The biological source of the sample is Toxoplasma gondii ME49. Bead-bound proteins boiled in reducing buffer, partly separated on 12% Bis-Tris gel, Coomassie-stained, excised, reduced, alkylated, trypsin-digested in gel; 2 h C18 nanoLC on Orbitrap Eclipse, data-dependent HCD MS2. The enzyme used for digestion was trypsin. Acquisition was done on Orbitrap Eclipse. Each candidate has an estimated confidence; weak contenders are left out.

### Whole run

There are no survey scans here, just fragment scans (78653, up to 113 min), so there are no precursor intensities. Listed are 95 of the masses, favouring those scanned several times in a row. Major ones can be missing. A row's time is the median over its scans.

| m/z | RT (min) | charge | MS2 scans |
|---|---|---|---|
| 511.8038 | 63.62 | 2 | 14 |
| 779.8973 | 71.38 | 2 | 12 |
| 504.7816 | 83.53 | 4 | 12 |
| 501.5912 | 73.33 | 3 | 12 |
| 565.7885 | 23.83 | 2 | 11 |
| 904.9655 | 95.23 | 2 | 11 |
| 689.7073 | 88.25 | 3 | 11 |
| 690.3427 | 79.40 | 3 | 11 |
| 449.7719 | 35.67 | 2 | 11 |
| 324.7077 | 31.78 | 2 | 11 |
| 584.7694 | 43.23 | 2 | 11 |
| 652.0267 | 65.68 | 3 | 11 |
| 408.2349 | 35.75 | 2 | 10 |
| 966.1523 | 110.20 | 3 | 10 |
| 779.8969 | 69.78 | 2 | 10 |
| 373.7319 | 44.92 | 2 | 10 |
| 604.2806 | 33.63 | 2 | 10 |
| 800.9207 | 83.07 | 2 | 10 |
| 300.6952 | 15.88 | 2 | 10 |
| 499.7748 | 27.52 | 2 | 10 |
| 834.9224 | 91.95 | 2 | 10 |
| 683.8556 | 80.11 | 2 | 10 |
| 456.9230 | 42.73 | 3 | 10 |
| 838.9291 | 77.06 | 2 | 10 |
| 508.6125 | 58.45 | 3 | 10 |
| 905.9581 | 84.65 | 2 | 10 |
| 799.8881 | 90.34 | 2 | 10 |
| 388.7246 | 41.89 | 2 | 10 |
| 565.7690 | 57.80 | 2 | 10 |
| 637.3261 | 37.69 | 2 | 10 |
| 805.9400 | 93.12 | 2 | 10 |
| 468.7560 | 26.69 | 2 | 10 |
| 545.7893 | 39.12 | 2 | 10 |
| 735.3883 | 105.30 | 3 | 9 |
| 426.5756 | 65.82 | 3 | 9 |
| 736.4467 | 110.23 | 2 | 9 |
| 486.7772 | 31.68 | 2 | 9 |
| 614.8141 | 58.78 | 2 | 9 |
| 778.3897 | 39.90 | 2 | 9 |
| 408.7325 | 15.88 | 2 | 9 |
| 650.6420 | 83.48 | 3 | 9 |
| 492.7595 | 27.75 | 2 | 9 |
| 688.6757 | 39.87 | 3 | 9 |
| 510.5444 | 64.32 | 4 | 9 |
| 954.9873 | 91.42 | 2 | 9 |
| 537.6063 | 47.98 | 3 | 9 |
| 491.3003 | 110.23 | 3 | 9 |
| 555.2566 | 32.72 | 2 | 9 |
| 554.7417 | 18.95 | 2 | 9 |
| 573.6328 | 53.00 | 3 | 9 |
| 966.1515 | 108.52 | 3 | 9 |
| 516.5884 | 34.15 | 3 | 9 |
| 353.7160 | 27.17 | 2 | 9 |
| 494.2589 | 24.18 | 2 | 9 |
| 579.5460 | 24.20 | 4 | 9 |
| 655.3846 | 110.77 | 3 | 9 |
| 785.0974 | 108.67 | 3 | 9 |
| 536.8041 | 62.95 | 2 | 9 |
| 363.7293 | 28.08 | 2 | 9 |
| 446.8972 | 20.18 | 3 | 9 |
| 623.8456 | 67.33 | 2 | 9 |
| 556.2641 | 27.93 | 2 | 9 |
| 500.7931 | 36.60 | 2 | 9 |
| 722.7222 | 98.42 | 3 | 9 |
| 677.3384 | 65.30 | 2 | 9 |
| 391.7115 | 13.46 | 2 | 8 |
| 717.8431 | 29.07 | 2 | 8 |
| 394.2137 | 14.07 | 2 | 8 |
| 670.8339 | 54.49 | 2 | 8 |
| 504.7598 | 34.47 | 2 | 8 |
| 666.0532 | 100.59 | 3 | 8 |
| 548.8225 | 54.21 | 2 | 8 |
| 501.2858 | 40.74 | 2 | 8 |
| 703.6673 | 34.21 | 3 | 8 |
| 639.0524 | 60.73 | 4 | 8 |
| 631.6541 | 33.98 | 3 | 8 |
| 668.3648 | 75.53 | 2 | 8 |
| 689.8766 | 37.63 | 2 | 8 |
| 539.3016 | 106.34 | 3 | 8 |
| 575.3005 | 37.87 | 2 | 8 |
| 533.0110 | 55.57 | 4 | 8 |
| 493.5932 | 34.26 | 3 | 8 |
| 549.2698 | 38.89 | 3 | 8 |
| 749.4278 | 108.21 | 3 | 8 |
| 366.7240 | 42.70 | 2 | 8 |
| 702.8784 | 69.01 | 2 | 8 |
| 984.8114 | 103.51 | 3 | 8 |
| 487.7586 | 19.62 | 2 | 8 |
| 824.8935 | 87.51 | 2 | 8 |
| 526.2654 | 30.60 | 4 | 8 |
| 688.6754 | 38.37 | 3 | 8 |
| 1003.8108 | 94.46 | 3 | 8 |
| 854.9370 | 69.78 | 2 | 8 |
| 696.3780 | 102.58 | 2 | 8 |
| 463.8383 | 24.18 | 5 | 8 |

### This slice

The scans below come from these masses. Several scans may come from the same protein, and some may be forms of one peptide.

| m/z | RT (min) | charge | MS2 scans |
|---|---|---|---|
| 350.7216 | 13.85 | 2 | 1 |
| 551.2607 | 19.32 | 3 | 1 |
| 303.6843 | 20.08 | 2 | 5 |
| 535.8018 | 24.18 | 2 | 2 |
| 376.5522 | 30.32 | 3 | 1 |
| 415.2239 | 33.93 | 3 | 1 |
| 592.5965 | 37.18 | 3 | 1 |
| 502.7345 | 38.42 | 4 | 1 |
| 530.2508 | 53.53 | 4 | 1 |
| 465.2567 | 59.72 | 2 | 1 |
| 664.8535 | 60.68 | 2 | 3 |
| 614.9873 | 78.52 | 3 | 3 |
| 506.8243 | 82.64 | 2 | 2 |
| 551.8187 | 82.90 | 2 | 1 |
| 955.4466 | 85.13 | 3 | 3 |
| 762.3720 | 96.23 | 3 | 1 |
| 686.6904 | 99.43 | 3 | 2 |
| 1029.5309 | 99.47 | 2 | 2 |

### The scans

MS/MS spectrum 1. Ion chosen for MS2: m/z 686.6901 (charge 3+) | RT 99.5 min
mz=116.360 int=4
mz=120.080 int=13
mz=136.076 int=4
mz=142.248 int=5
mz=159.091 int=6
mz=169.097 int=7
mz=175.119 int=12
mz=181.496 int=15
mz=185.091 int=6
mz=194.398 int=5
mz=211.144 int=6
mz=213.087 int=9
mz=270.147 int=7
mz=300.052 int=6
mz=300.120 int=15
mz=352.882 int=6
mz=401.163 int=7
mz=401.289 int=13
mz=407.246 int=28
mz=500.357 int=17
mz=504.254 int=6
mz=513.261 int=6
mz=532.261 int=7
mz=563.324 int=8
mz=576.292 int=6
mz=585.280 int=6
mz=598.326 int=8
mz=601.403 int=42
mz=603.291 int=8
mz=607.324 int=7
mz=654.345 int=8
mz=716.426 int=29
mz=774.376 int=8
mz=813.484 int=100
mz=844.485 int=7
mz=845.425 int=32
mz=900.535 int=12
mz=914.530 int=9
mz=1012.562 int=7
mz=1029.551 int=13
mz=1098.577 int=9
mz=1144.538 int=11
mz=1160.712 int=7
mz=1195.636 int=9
Assigned peaks:
813.484  y7
601.403  y5
845.425  b7
716.426  y6
407.246  y7++
500.357  y4
300.120  internal-PSD
120.080  Imm-F
401.289  y3
1029.551  y9
175.119  y1
1144.538  b10
1195.636  y11-H2O
1098.577  y10-H2O
213.087  internal-PD
914.530  y8
598.326  y11-H2O++
603.291  b5
169.097  b2
607.324  y11++
270.147  b3
585.280  b5-H2O
185.091  internal-PS
159.091  Imm-W
First choice: APTWFLEPSDTPDTVIIR, 0.99
Source protein: Splicing factor Cactin (TGME49_244380, S8GPP8)

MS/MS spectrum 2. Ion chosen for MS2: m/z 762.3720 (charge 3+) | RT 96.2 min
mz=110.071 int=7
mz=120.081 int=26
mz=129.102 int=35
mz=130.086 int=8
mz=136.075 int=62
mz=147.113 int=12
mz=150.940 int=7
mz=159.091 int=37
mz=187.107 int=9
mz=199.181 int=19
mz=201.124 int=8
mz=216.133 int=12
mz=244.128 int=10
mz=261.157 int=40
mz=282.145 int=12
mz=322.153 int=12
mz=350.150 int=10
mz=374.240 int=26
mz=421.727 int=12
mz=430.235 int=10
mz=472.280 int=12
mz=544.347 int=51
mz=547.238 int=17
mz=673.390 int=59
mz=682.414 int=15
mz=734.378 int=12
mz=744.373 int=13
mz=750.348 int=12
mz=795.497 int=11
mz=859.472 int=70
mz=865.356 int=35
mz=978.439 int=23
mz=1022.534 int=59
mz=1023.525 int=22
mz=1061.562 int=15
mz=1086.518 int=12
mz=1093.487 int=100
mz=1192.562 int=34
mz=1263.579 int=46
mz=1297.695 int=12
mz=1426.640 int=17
Assigned peaks:
859.472  y7
136.075  Imm-Y
1022.534  y8
673.390  y6
544.347  y5
1263.579  b11
261.157  y2
159.091  Imm-W
865.356  b7
129.102  y1-H2O
374.240  y3
120.081  Imm-F
978.439  b8
1426.640  b12
547.238  b9++
322.153  internal-YW-CO
421.727  y7-NH3++
216.133  b2
147.113  y1
430.235  y7++
350.150  internal-YW
244.128  y2-NH3
130.086  y1-NH3
First choice: SKFEEEDIDVAYWEGILNK, 0.99
Source protein: Splicing factor Cactin (TGME49_244380, S8GPP8)

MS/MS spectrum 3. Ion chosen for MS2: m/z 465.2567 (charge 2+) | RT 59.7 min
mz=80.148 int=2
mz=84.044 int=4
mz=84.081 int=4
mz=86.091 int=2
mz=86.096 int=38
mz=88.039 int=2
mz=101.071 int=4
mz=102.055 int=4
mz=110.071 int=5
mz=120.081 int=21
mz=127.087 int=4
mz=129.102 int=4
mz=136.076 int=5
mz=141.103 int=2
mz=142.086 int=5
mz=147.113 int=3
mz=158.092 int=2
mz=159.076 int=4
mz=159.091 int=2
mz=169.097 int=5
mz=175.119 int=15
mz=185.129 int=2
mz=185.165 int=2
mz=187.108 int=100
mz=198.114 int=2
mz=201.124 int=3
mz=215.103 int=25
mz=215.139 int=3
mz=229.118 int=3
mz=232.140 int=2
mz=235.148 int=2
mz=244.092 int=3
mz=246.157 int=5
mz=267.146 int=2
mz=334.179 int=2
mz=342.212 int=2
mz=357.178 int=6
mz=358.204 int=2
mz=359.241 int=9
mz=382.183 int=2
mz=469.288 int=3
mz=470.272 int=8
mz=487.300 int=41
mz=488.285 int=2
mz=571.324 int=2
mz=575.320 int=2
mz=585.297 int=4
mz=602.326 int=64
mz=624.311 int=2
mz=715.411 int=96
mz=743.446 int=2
Assigned peaks:
187.108  a2
715.411  y6
602.326  y5
487.300  y4
86.096  Imm-L/I
215.103  b2
175.119  y1
359.241  y3
470.272  y4-NH3
357.178  internal-LDQ
246.157  y2
585.297  y5-NH3
101.071  Imm-Q
84.044  Imm-Q-NH3
469.288  y4-H2O
244.092  internal-DQ
201.124  internal-LD-CO
229.118  internal-LD
158.092  y1-NH3
342.212  y3-NH3
88.039  a1
185.129  internal-LA
First choice: DVLDQLAR, 0.99
Source protein: Splicing factor Cactin (TGME49_244380, S8GPP8)

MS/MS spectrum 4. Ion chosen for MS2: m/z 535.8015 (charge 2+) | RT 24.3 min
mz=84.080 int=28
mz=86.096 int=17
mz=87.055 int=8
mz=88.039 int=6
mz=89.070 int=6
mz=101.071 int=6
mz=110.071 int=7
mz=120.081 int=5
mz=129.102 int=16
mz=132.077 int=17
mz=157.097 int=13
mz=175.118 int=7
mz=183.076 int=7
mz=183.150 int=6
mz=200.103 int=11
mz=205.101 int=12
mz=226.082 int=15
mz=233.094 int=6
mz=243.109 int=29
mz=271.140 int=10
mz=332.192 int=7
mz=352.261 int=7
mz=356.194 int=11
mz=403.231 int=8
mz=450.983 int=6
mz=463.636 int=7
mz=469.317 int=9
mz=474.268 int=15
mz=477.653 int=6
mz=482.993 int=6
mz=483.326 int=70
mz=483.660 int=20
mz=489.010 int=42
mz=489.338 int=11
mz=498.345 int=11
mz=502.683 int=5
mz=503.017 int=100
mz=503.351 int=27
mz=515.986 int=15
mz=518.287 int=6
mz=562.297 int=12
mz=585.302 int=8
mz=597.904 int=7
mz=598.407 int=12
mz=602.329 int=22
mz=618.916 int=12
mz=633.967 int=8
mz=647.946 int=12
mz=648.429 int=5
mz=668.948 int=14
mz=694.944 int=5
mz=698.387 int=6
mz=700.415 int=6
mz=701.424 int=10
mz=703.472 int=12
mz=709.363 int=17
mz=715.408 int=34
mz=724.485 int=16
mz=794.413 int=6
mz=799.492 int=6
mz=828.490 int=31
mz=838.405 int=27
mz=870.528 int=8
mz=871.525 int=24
Assigned peaks:
715.408  y7
828.490  y8
243.109  b2
84.080  Imm-K-NH3
602.329  y6
86.096  Imm-L/I
129.102  y1-H2O
474.268  y5
226.082  b2-NH3
200.103  internal-AAG
356.194  b3
271.140  internal-QAA
403.231  y4
585.302  y6-NH3
87.055  a1
332.192  y3
101.071  Imm-Q
698.387  y7-NH3
First choice: NQLLQAAGQK, 0.99
Source protein: Splicing factor Cactin (TGME49_244380, S8GPP8)

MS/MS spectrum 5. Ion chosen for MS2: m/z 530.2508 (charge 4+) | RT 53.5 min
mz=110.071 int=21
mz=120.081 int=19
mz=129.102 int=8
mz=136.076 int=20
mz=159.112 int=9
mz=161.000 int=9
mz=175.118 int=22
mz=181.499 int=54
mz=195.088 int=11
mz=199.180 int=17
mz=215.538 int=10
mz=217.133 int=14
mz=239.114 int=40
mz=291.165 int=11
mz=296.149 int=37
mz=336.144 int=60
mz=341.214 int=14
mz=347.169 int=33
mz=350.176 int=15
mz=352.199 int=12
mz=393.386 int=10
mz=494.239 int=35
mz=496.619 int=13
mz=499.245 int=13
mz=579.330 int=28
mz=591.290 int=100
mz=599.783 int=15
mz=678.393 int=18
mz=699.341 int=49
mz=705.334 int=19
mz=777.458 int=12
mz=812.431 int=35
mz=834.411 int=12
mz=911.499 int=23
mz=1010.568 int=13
Assigned peaks:
591.290  y5
296.149  y5++
494.239  y4
347.169  y3
175.118  y1
110.071  Imm-H
136.076  Imm-Y
705.334  y6
120.081  Imm-F
199.180  a2
599.783  b10++
499.245  b8++
834.411  b7
First choice: LLHEHFGYSNTNNPFGDR, 0.90
Source protein: Splicing factor Cactin (TGME49_244380, S8GPP8)

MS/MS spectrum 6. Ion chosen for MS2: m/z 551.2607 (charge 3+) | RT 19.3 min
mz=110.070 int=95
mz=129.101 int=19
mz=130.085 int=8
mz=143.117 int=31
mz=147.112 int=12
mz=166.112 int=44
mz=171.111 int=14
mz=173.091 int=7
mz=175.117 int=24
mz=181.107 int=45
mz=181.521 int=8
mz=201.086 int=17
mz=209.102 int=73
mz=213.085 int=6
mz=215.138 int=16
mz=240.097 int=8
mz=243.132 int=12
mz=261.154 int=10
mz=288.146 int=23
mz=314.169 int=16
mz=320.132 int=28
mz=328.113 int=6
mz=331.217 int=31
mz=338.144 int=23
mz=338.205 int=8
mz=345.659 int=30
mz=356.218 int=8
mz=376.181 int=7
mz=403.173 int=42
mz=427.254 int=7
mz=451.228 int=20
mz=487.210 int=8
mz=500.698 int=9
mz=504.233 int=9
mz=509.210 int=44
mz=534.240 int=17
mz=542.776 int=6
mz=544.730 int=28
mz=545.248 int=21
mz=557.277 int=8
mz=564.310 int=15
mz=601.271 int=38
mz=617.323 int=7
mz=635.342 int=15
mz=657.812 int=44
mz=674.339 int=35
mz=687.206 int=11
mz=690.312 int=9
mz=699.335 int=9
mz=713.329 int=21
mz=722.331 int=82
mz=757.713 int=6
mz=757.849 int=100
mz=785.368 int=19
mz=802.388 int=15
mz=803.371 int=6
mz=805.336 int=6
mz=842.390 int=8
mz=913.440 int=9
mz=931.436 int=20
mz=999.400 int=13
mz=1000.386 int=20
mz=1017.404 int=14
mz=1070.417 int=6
Assigned peaks:
757.849  y13++
110.070  Imm-H
722.331  y12++
209.102  b2
181.107  a2
657.812  y11++
509.210  y8++
166.112  y2++
403.173  y6++
601.271  y10++
331.217  y2
345.659  y5++
544.730  y9++
320.132  b3-H2O
175.117  y1
338.144  b3
288.146  y4++
545.248  parent-H2O+++
713.329  y12-H2O++
451.228  b4
1000.386  y8-NH3
201.086  internal-AE
314.169  internal-AEI
215.138  internal-EI-CO
635.342  b6
564.310  b5
999.400  y8-H2O
243.132  internal-EI
687.206  internal-PDDDED
500.698  y8-NH3++
690.312  y5
338.205  internal-EIL-H2O
356.218  internal-EIL
557.277  y4-H2O
427.254  internal-AEIL
173.091  internal-AE-CO
805.336  y6
213.085  internal-PD
328.113  internal-PDD
First choice: HAEILAPDDDEDRR, 0.99
Source protein: Splicing factor Cactin (TGME49_244380, S8GPP8)

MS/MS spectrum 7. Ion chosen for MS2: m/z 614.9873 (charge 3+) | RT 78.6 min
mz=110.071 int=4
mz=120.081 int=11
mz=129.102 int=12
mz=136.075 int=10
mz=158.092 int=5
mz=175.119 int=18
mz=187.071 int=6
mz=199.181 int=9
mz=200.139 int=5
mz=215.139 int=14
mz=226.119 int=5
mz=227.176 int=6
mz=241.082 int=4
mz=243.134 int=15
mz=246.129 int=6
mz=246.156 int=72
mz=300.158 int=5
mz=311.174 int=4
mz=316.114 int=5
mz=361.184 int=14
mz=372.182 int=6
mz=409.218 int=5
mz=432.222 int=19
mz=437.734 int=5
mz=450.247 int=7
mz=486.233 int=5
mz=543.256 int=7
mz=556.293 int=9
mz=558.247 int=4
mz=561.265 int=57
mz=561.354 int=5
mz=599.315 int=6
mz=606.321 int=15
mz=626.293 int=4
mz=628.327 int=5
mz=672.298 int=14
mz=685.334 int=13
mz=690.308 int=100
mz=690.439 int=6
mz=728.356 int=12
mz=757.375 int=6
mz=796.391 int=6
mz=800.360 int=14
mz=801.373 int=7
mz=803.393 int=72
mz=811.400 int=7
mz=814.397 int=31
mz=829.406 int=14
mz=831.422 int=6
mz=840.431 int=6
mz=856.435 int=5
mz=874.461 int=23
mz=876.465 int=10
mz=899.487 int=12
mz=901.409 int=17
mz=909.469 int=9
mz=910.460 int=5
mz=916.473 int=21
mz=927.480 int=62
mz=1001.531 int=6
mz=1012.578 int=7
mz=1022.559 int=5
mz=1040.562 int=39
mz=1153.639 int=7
Assigned peaks:
690.308  y6
803.393  y7
246.156  y2
927.480  b9
561.265  y5
1040.562  b10
814.397  b8
916.473  y8
432.222  y4
175.119  y1
243.134  internal-EL
215.139  internal-EL-CO
361.184  y3
672.298  y6-H2O
899.487  a9
120.081  b3-H2O++
199.181  internal-LL-CO
909.469  b9-H2O
1153.639  b11
543.256  y5-H2O
796.391  b8-H2O
227.176  internal-LL
599.315  y11-H2O++
187.071  internal-GE
757.375  b7
316.114  internal-GEE
300.158  internal-LEG
158.092  y1-NH3
200.139  b2
1022.559  b10-H2O
628.327  b6
910.460  b9-NH3
First choice: AKGEELEGLLLEEADAR, 0.99
Source protein: Splicing factor Cactin (TGME49_244380, S8GPP8)

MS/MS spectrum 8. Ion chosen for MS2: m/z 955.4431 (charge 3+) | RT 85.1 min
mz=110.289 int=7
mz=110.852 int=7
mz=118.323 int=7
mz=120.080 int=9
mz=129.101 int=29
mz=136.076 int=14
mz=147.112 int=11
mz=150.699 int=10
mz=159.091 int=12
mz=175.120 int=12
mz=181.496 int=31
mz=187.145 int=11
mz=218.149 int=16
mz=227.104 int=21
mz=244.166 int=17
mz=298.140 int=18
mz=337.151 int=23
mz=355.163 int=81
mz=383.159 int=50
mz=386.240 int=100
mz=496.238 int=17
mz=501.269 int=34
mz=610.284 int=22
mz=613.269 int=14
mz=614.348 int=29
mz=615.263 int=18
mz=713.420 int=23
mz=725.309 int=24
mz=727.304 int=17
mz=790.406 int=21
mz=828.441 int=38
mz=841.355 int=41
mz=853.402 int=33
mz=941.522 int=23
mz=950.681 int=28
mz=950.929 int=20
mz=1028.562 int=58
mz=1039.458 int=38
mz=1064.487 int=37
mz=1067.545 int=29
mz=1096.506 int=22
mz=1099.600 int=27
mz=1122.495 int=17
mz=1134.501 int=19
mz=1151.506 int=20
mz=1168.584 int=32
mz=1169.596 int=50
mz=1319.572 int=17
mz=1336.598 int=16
Assigned peaks:
386.240  y4
355.163  internal-DPAA
1028.562  y10
841.355  b8
828.441  y8
1039.458  b10
501.269  y5
614.348  y6
129.101  y1-H2O
1099.600  y11
713.420  y7
941.522  y9
615.263  b6
298.140  internal-PEA
496.238  internal-PTPEA
218.149  y2
1336.598  b13
147.112  y1
First choice: AGLEEDPEPTPEAAENDASLDVLDPAAK, 0.90
Source protein: Splicing factor Cactin (TGME49_244380, S8GPP8)

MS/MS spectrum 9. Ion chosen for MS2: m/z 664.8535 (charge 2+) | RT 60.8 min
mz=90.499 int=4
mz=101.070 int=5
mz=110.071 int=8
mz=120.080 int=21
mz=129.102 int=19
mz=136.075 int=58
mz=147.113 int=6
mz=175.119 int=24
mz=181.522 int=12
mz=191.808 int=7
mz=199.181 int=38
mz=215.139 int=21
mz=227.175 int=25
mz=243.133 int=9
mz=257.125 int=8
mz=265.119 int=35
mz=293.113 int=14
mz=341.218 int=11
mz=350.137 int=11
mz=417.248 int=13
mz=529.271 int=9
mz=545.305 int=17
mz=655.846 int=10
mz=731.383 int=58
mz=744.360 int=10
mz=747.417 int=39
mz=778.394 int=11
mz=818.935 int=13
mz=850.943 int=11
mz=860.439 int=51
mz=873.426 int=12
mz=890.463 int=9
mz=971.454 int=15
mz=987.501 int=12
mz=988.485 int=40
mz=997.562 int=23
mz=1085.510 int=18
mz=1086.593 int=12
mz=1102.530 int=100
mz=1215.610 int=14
Assigned peaks:
1102.530  y8
731.383  y5
988.485  y7
199.181  a2
227.175  b2
175.119  y1
215.139  internal-LE-CO
1085.510  y8-NH3
545.305  y4
971.454  y7-NH3
1215.610  y9
417.248  y3
341.218  b3
655.846  parent-H2O++
243.133  internal-LE
101.070  Imm-Q
First choice: ILNQEWQLER, 0.99
Source protein: Splicing factor Cactin (TGME49_244380, S8GPP8)

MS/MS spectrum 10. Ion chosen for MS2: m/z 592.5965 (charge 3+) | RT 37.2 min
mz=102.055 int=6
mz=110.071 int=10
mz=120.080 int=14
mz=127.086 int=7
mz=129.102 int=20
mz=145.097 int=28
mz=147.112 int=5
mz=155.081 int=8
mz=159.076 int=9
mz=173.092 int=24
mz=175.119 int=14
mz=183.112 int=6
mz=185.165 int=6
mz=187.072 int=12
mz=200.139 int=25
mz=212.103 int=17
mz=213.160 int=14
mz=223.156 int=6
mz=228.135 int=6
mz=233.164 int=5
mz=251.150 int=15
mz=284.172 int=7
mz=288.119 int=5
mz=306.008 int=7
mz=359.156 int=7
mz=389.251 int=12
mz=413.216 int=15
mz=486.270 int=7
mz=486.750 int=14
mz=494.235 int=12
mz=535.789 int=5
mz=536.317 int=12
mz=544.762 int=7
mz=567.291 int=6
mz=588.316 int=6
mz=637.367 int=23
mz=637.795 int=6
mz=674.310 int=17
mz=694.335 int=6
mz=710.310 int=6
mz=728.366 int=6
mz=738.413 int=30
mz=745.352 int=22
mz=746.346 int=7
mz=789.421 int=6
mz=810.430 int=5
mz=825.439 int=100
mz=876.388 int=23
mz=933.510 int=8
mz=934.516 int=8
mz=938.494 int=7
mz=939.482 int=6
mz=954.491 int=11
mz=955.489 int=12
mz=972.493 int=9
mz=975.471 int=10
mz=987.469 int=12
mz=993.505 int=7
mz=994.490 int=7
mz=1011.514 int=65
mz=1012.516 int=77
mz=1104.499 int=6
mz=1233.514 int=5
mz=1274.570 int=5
Assigned peaks:
200.139  a2
876.388  y8
745.352  y7
129.102  y1-H2O
674.310  y6
413.216  y3
975.471  y9
110.071  Imm-H
284.172  y2
1104.499  y10
710.310  y13++
102.055  Imm-E
228.135  b2
147.112  y1
First choice: NLEADEEVMASSSEHK, 0.99
Source protein: Splicing factor Cactin (TGME49_244380, S8GPP8)
Likely interfering peptide: ATGESTTFTIR (2+), giving b2 173.092, y1 175.119, b4 359.156, y3 389.251, y4 536.317, y5 637.367, y6 738.413, y8 954.491, y9 1011.514

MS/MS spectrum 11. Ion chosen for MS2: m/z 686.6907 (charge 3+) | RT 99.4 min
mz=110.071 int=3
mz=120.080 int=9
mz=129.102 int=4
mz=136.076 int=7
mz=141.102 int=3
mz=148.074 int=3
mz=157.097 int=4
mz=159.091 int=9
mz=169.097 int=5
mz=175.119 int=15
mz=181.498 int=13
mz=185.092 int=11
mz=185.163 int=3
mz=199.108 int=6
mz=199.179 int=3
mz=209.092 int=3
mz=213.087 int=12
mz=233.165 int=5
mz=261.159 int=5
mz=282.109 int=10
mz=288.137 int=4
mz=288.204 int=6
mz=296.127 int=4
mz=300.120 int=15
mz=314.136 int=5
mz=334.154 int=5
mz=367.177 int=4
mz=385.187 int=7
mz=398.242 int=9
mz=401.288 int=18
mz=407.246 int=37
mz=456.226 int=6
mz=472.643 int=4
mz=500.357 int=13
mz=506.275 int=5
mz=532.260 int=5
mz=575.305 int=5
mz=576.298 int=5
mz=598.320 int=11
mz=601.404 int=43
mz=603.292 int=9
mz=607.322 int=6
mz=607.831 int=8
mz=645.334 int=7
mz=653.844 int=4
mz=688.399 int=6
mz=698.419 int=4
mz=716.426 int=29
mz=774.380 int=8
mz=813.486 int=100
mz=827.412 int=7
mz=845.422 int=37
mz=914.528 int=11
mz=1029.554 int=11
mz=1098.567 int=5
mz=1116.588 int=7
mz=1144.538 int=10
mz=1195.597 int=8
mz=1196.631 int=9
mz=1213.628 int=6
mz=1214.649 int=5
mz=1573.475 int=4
Same precursor as scan 1 and at about the same time. Recurring here: scan 1's y4, y5, y6, y7, y7++, y8, y9 and y11++.
Assigned peaks:
813.486  y7
601.404  y5
407.246  y7++
845.422  b7
716.426  y6
401.288  y3
300.120  internal-PSD
175.119  y1
500.357  y4
213.087  internal-PD
185.092  internal-PS
598.320  y11-H2O++
1029.554  y9
914.528  y8
282.109  internal-PSD-H2O
1144.538  b10
398.242  y7-H2O++
603.292  b5
1196.631  y11-NH3
120.080  Imm-F
159.091  Imm-W
774.380  internal-PTWFLE
1116.588  y10
827.412  b7-H2O
385.187  internal-PTW
1213.628  y11
456.226  b4
607.322  y11++
288.204  y2
199.108  internal-PT
169.097  b2
233.165  internal-FL-CO
261.159  internal-FL
1098.567  y10-H2O
314.136  internal-EPS
334.154  internal-WF
506.275  y9-H2O++
367.177  internal-PTW-H2O
288.137  internal-TW
698.419  y6-H2O
157.097  internal-PS-CO
296.127  internal-EPS-H2O
141.102  a2
First choice: APTWFLEPSDTPDTVIIR, 0.99
Source protein: Splicing factor Cactin (TGME49_244380, S8GPP8)

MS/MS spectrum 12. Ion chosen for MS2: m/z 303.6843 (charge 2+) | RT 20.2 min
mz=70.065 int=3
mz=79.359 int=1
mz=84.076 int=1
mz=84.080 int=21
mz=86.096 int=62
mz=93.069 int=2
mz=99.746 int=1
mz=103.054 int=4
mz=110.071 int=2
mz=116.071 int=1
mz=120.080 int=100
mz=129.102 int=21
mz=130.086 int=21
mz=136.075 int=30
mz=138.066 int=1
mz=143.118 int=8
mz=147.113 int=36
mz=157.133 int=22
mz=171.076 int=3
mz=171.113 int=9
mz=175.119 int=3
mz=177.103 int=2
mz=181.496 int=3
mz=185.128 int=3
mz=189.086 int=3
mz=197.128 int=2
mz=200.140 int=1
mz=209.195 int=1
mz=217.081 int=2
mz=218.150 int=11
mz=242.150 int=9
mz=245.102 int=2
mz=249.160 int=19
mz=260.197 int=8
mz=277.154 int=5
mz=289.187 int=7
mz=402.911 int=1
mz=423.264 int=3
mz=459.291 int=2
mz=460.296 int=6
Assigned peaks: no assignments
First choice: no confident match

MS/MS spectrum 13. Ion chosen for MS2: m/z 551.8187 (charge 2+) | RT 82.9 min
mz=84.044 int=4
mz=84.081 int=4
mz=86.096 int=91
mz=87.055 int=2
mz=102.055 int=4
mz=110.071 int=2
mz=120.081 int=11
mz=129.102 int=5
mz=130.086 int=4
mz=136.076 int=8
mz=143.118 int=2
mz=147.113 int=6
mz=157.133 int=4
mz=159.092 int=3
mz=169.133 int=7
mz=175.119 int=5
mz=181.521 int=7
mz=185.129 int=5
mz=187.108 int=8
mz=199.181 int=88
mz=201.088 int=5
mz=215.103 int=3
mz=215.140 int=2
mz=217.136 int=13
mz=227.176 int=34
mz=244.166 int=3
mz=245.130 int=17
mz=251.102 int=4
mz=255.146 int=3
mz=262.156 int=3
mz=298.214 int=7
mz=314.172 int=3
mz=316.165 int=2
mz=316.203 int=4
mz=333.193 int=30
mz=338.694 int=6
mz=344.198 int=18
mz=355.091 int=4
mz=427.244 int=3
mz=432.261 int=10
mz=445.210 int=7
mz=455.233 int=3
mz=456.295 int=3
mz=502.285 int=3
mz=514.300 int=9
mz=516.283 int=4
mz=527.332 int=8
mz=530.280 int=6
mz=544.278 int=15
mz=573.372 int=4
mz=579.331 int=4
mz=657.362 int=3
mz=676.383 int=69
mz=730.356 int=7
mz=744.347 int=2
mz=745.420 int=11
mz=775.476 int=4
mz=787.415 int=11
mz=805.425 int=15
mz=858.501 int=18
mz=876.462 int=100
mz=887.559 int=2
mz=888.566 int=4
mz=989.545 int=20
Assigned peaks:
876.462  y7
86.096  Imm-L/I
199.181  a2
676.383  y5
227.176  b2
333.193  y2
989.545  y8
344.198  internal-PFV
245.130  internal-PF
805.425  y6
787.415  y6-H2O
120.081  Imm-F
432.261  y3
298.214  b3
445.210  internal-AEPF
530.280  internal-PFVW
147.113  y1
338.694  y5++
201.088  internal-AE
129.102  y1-H2O
185.129  internal-LA
84.044  Imm-E-H2O
130.086  y1-NH3
579.331  y4
157.133  internal-LA-CO
84.081  Imm-K-NH3
102.055  Imm-E
159.092  Imm-W
314.172  internal-LAE
316.165  y2-NH3
First choice: LLAEPFVWK, 0.99
Source protein: Splicing factor Cactin (TGME49_244380, S8GPP8)

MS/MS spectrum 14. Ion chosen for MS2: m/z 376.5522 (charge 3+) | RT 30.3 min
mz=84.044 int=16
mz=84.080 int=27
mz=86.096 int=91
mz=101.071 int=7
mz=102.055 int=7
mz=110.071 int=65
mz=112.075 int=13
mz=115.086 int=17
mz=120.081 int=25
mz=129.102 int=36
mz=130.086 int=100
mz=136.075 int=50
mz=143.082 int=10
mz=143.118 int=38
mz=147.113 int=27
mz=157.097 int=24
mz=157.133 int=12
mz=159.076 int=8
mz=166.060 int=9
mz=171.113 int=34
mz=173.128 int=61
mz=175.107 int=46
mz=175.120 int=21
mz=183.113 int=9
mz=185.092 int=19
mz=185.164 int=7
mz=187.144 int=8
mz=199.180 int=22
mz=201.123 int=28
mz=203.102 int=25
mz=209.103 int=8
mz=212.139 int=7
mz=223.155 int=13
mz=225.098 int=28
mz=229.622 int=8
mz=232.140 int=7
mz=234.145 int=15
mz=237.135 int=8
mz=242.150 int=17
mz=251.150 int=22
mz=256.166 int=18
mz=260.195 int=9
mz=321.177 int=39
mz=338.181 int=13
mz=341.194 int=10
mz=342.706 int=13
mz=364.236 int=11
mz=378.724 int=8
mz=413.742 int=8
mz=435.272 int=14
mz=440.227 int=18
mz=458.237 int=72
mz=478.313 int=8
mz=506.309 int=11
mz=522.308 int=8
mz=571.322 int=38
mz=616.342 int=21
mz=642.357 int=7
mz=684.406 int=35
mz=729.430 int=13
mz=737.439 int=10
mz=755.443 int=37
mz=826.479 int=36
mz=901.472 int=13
Assigned peaks:
130.086  y1-NH3
86.096  Imm-L/I
458.237  y4
110.071  Imm-H
173.128  internal-TV-CO
175.107  a2
321.177  y3
571.322  y5
143.118  internal-VA-CO
755.443  y7
826.479  y8
129.102  y1-H2O
684.406  y6
171.113  internal-VA
201.123  internal-TV
225.098  internal-HS
147.113  y1
84.080  Imm-K-NH3
203.102  b2
251.150  internal-IH
185.092  b2-H2O
440.227  y4-H2O
256.166  internal-AAL
115.086  internal-AA-CO
242.150  internal-VAA
234.145  y2
435.272  internal-ALIH
338.181  internal-IHS
223.155  internal-IH-CO
342.706  y6++
364.236  internal-LIH
737.439  y7-H2O
143.082  internal-AA
183.113  internal-TV-H2O
413.742  y8++
229.622  y4++
First choice: TTVAALIHSSK, 0.99
Source protein: Splicing factor Cactin (TGME49_244380, S8GPP8)

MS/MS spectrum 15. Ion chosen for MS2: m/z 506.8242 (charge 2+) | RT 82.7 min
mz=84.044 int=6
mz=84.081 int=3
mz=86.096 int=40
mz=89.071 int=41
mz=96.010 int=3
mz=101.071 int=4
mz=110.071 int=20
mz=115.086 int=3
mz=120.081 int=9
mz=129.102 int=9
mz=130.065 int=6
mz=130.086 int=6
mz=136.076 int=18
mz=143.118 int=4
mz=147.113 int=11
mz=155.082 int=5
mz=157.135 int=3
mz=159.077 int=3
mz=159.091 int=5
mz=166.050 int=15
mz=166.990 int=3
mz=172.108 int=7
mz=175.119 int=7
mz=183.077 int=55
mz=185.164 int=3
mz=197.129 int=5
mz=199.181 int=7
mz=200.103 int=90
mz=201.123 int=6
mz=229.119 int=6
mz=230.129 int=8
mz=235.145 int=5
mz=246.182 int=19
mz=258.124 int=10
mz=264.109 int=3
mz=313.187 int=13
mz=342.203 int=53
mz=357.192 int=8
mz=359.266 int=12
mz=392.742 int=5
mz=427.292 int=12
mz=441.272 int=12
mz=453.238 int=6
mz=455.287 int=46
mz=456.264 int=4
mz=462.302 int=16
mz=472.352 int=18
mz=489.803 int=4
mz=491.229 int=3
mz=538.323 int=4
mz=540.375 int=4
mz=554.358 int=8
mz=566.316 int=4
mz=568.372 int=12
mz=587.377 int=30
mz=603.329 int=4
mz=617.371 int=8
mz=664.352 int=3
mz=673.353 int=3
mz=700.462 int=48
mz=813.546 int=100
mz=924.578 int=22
Assigned peaks:
813.546  y7
200.103  b2
183.077  b2-NH3
342.203  internal-LID
700.462  y6
455.287  internal-LIDL
86.096  Imm-L/I
587.377  y5
924.578  y8-NH3
246.182  y2
472.352  y4
462.302  y8-H2O++
313.187  b3
359.266  y3
441.272  internal-DLIV
147.113  y1
129.102  y1-H2O
172.108  a2
229.119  internal-ID
130.086  y1-NH3
84.044  Imm-Q-NH3
201.123  internal-ID-CO
101.071  Imm-Q
84.081  Imm-K-NH3
First choice: AQLIDLIVK, 0.99
Source protein: Splicing factor Cactin (TGME49_244380, S8GPP8)

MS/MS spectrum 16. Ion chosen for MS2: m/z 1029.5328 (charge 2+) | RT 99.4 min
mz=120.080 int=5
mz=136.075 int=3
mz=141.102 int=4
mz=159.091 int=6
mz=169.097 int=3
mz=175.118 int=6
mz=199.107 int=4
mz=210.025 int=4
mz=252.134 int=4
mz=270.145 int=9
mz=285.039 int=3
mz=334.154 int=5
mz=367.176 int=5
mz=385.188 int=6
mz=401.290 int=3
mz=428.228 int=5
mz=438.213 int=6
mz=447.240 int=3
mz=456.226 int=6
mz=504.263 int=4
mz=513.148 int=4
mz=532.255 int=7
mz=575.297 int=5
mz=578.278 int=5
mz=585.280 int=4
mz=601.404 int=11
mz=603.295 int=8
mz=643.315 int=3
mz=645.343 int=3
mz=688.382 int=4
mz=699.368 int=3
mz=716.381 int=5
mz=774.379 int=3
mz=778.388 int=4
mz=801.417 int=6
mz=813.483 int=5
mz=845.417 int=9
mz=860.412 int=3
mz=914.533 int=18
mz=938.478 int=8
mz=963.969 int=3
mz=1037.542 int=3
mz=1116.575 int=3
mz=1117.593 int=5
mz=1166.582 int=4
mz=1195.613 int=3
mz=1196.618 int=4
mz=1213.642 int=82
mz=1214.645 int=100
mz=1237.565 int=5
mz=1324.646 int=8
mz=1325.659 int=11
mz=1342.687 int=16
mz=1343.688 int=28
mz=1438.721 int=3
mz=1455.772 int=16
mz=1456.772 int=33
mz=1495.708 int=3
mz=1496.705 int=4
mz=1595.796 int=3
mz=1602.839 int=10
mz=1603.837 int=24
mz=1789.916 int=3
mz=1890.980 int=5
The same neutral mass as scan 11, in a different charge state and at about the same time. The peaks in common include scan 11's b5, b7, y1, y3, y5, y7, y8 and y11.
Assigned peaks:
1214.645  y11 isotope
1213.642  y11
914.533  y8
1342.687  y12
1455.772  y13
1325.659  y12-NH3
601.404  y5
1602.839  y14
270.145  b3
845.417  b7
603.295  b5
532.255  internal-PTWF
456.226  b4
175.118  y1
438.213  b4-H2O
385.188  internal-PTW
159.091  Imm-W
716.381  b6
813.483  y7
575.297  a5
428.228  a4
120.080  Imm-F
367.176  internal-PTW-H2O
334.154  internal-WF
199.107  internal-PT
252.134  b3-H2O
688.382  a6
141.102  a2
585.280  b5-H2O
1196.618  y11-NH3
645.343  internal-PTWFL
774.379  internal-PTWFLE
169.097  b2
447.240  internal-WFL
401.290  y3
First choice: APTWFLEPSDTPDTVIIR, 0.99
Source protein: Splicing factor Cactin (TGME49_244380, S8GPP8)

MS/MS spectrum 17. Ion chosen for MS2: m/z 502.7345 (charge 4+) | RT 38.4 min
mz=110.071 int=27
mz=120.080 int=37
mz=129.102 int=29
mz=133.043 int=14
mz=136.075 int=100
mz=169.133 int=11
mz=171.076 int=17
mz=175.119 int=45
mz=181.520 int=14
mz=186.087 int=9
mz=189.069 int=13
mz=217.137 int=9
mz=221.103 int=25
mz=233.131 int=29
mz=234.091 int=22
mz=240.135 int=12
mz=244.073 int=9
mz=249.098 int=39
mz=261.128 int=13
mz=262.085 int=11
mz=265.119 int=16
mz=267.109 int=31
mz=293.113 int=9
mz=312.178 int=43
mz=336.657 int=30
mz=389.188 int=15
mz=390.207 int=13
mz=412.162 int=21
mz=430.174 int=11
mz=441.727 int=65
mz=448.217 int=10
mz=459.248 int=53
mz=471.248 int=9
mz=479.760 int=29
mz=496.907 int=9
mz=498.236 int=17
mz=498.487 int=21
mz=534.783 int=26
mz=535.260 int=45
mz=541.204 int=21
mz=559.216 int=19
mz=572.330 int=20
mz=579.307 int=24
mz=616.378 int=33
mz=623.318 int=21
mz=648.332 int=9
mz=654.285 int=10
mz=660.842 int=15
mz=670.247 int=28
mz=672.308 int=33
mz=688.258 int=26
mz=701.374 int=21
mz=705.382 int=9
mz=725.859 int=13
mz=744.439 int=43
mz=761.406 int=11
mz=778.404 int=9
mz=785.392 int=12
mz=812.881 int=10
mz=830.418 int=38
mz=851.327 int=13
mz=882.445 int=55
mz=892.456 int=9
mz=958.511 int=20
Assigned peaks:
136.075  Imm-Y
459.248  y3
175.119  y1
312.178  y2
249.098  b2-H2O
830.418  y6
120.080  Imm-F
267.109  b2
479.760  y7++
670.247  b5-H2O
110.071  Imm-H
688.258  b5
534.783  y8-H2O++
579.307  y9++
412.162  b3-H2O
498.487  parent-H2O++++ isotope
541.204  b4-H2O
701.374  y5
572.330  y4
958.511  y7
559.216  b4
498.236  parent-H2O++++
265.119  internal-YE-CO
660.842  y10++
851.327  b6
430.174  b3
654.285  b10++
471.248  y7-NH3++
293.113  internal-YE
First choice: EHYEEYAQKEELFHR, 0.99
Source protein: Splicing factor Cactin (TGME49_244380, S8GPP8)
Likely interfering peptide: C[+57.0215]TYSLPLHSSADR (3+), giving b2 262.085, y4 448.217, y6 672.308, y7 785.392, y8 882.445

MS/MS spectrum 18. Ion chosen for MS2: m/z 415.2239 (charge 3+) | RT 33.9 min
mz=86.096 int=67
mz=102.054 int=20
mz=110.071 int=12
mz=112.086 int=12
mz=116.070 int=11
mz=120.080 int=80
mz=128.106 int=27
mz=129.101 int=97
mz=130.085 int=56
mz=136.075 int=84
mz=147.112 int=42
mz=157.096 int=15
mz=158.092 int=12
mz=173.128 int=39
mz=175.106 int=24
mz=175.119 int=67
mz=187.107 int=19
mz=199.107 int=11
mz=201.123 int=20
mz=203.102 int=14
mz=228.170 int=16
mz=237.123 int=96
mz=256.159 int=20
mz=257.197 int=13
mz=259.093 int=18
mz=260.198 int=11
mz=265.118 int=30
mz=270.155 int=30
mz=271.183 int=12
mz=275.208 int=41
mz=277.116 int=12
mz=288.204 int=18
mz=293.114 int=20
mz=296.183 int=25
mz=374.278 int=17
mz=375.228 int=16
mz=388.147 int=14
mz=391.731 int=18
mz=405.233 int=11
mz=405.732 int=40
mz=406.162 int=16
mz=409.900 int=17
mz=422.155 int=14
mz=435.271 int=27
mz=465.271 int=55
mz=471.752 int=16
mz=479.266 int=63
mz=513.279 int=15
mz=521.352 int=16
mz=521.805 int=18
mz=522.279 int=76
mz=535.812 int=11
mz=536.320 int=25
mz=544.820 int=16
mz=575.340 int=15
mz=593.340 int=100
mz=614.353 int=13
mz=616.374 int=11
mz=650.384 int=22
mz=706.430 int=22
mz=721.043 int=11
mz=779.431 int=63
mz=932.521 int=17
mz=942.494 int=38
Assigned peaks:
129.101  y1-H2O
136.075  Imm-Y
120.080  Imm-F
522.279  y8++
779.431  y6
130.085  y1-NH3
147.112  y1
275.208  y2
173.128  a2
942.494  y7
650.384  y5
201.123  b2
102.054  Imm-E
374.278  y3
521.352  y4
406.162  internal-EEF
471.752  y7++
422.155  internal-YEE
257.197  y2-H2O
First choice: VTTYEEFVKK, 0.99
Source protein: Splicing factor Cactin (TGME49_244380, S8GPP8)

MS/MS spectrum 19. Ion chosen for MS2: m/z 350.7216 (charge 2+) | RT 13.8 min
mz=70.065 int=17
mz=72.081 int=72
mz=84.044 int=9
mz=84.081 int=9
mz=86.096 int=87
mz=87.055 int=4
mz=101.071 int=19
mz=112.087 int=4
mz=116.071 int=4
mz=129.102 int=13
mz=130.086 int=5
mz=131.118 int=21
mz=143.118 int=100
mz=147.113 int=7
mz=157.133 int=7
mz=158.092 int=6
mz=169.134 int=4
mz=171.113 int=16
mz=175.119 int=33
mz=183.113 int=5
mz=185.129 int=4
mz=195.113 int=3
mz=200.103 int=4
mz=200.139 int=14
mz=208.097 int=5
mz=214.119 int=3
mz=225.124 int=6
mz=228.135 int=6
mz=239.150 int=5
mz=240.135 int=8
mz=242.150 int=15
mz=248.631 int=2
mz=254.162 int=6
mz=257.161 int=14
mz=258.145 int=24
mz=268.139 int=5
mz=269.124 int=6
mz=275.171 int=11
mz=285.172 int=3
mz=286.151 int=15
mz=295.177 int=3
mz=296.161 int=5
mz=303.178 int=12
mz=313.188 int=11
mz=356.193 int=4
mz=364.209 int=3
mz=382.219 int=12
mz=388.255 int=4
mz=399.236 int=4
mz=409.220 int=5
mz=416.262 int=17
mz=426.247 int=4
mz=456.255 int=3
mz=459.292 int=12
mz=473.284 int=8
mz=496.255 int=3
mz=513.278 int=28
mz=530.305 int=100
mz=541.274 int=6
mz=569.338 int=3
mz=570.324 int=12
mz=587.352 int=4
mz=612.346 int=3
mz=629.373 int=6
Assigned peaks:
86.096  Imm-L/I
258.145  y2-NH3
101.071  Imm-Q
242.150  b3
257.161  y2-H2O
129.102  y1-H2O
570.324  y6-NH3
459.292  y4
313.188  b4
275.171  y2
84.044  Imm-Q-NH3
84.081  Imm-K-NH3
157.133  a2
147.113  y1
130.086  y1-NH3
587.352  y6
185.129  b2
388.255  y3
200.103  internal-AGA
295.177  b4-H2O
First choice: IAGAIQK, 0.30; or IAGAQIK, 0.10; or other, 0.60

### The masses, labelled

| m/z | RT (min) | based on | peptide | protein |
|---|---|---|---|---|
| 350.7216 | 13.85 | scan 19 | IAGAIQK (only a guess) | - |
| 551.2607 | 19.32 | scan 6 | HAEILAPDDDEDRR | Splicing factor Cactin (S8GPP8) |
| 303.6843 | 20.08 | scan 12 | unlabelled | - |
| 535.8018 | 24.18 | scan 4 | NQLLQAAGQK | Splicing factor Cactin (S8GPP8) |
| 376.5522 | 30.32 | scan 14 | TTVAALIHSSK | Splicing factor Cactin (S8GPP8) |
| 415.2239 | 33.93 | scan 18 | VTTYEEFVKK | Splicing factor Cactin (S8GPP8) |
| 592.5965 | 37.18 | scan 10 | NLEADEEVMASSSEHK | Splicing factor Cactin (S8GPP8) |
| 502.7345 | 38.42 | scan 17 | EHYEEYAQKEELFHR | Splicing factor Cactin (S8GPP8) |
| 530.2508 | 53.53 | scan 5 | LLHEHFGYSNTNNPFGDR | Splicing factor Cactin (S8GPP8) |
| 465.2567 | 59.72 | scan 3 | DVLDQLAR | Splicing factor Cactin (S8GPP8) |
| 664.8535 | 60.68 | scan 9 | ILNQEWQLER | Splicing factor Cactin (S8GPP8) |
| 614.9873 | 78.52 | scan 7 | AKGEELEGLLLEEADAR | Splicing factor Cactin (S8GPP8) |
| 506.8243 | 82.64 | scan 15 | AQLIDLIVK | Splicing factor Cactin (S8GPP8) |
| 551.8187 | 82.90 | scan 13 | LLAEPFVWK | Splicing factor Cactin (S8GPP8) |
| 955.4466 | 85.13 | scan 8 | AGLEEDPEPTPEAAENDASLDVLDPAAK | Splicing factor Cactin (S8GPP8) |
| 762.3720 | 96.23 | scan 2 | SKFEEEDIDVAYWEGILNK | Splicing factor Cactin (S8GPP8) |
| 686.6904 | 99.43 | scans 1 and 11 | APTWFLEPSDTPDTVIIR | Splicing factor Cactin (S8GPP8) |
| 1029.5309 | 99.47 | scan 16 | APTWFLEPSDTPDTVIIR | Splicing factor Cactin (S8GPP8) |

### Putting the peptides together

- Scans 1, 2, 3, 4, 5, 6, 7, 8, 9, 10, 11, 13, 14, 15, 16, 17 and 18: 15 peptides of Splicing factor Cactin (TGME49_244380, S8GPP8). These scans cover residues 58-84, 87-96, 99-109, 146-160, 176-184, 266-273, 331-349, 394-410, 473-486, 502-539, 543-558, 622-639 and 653-662 of its 688 residues.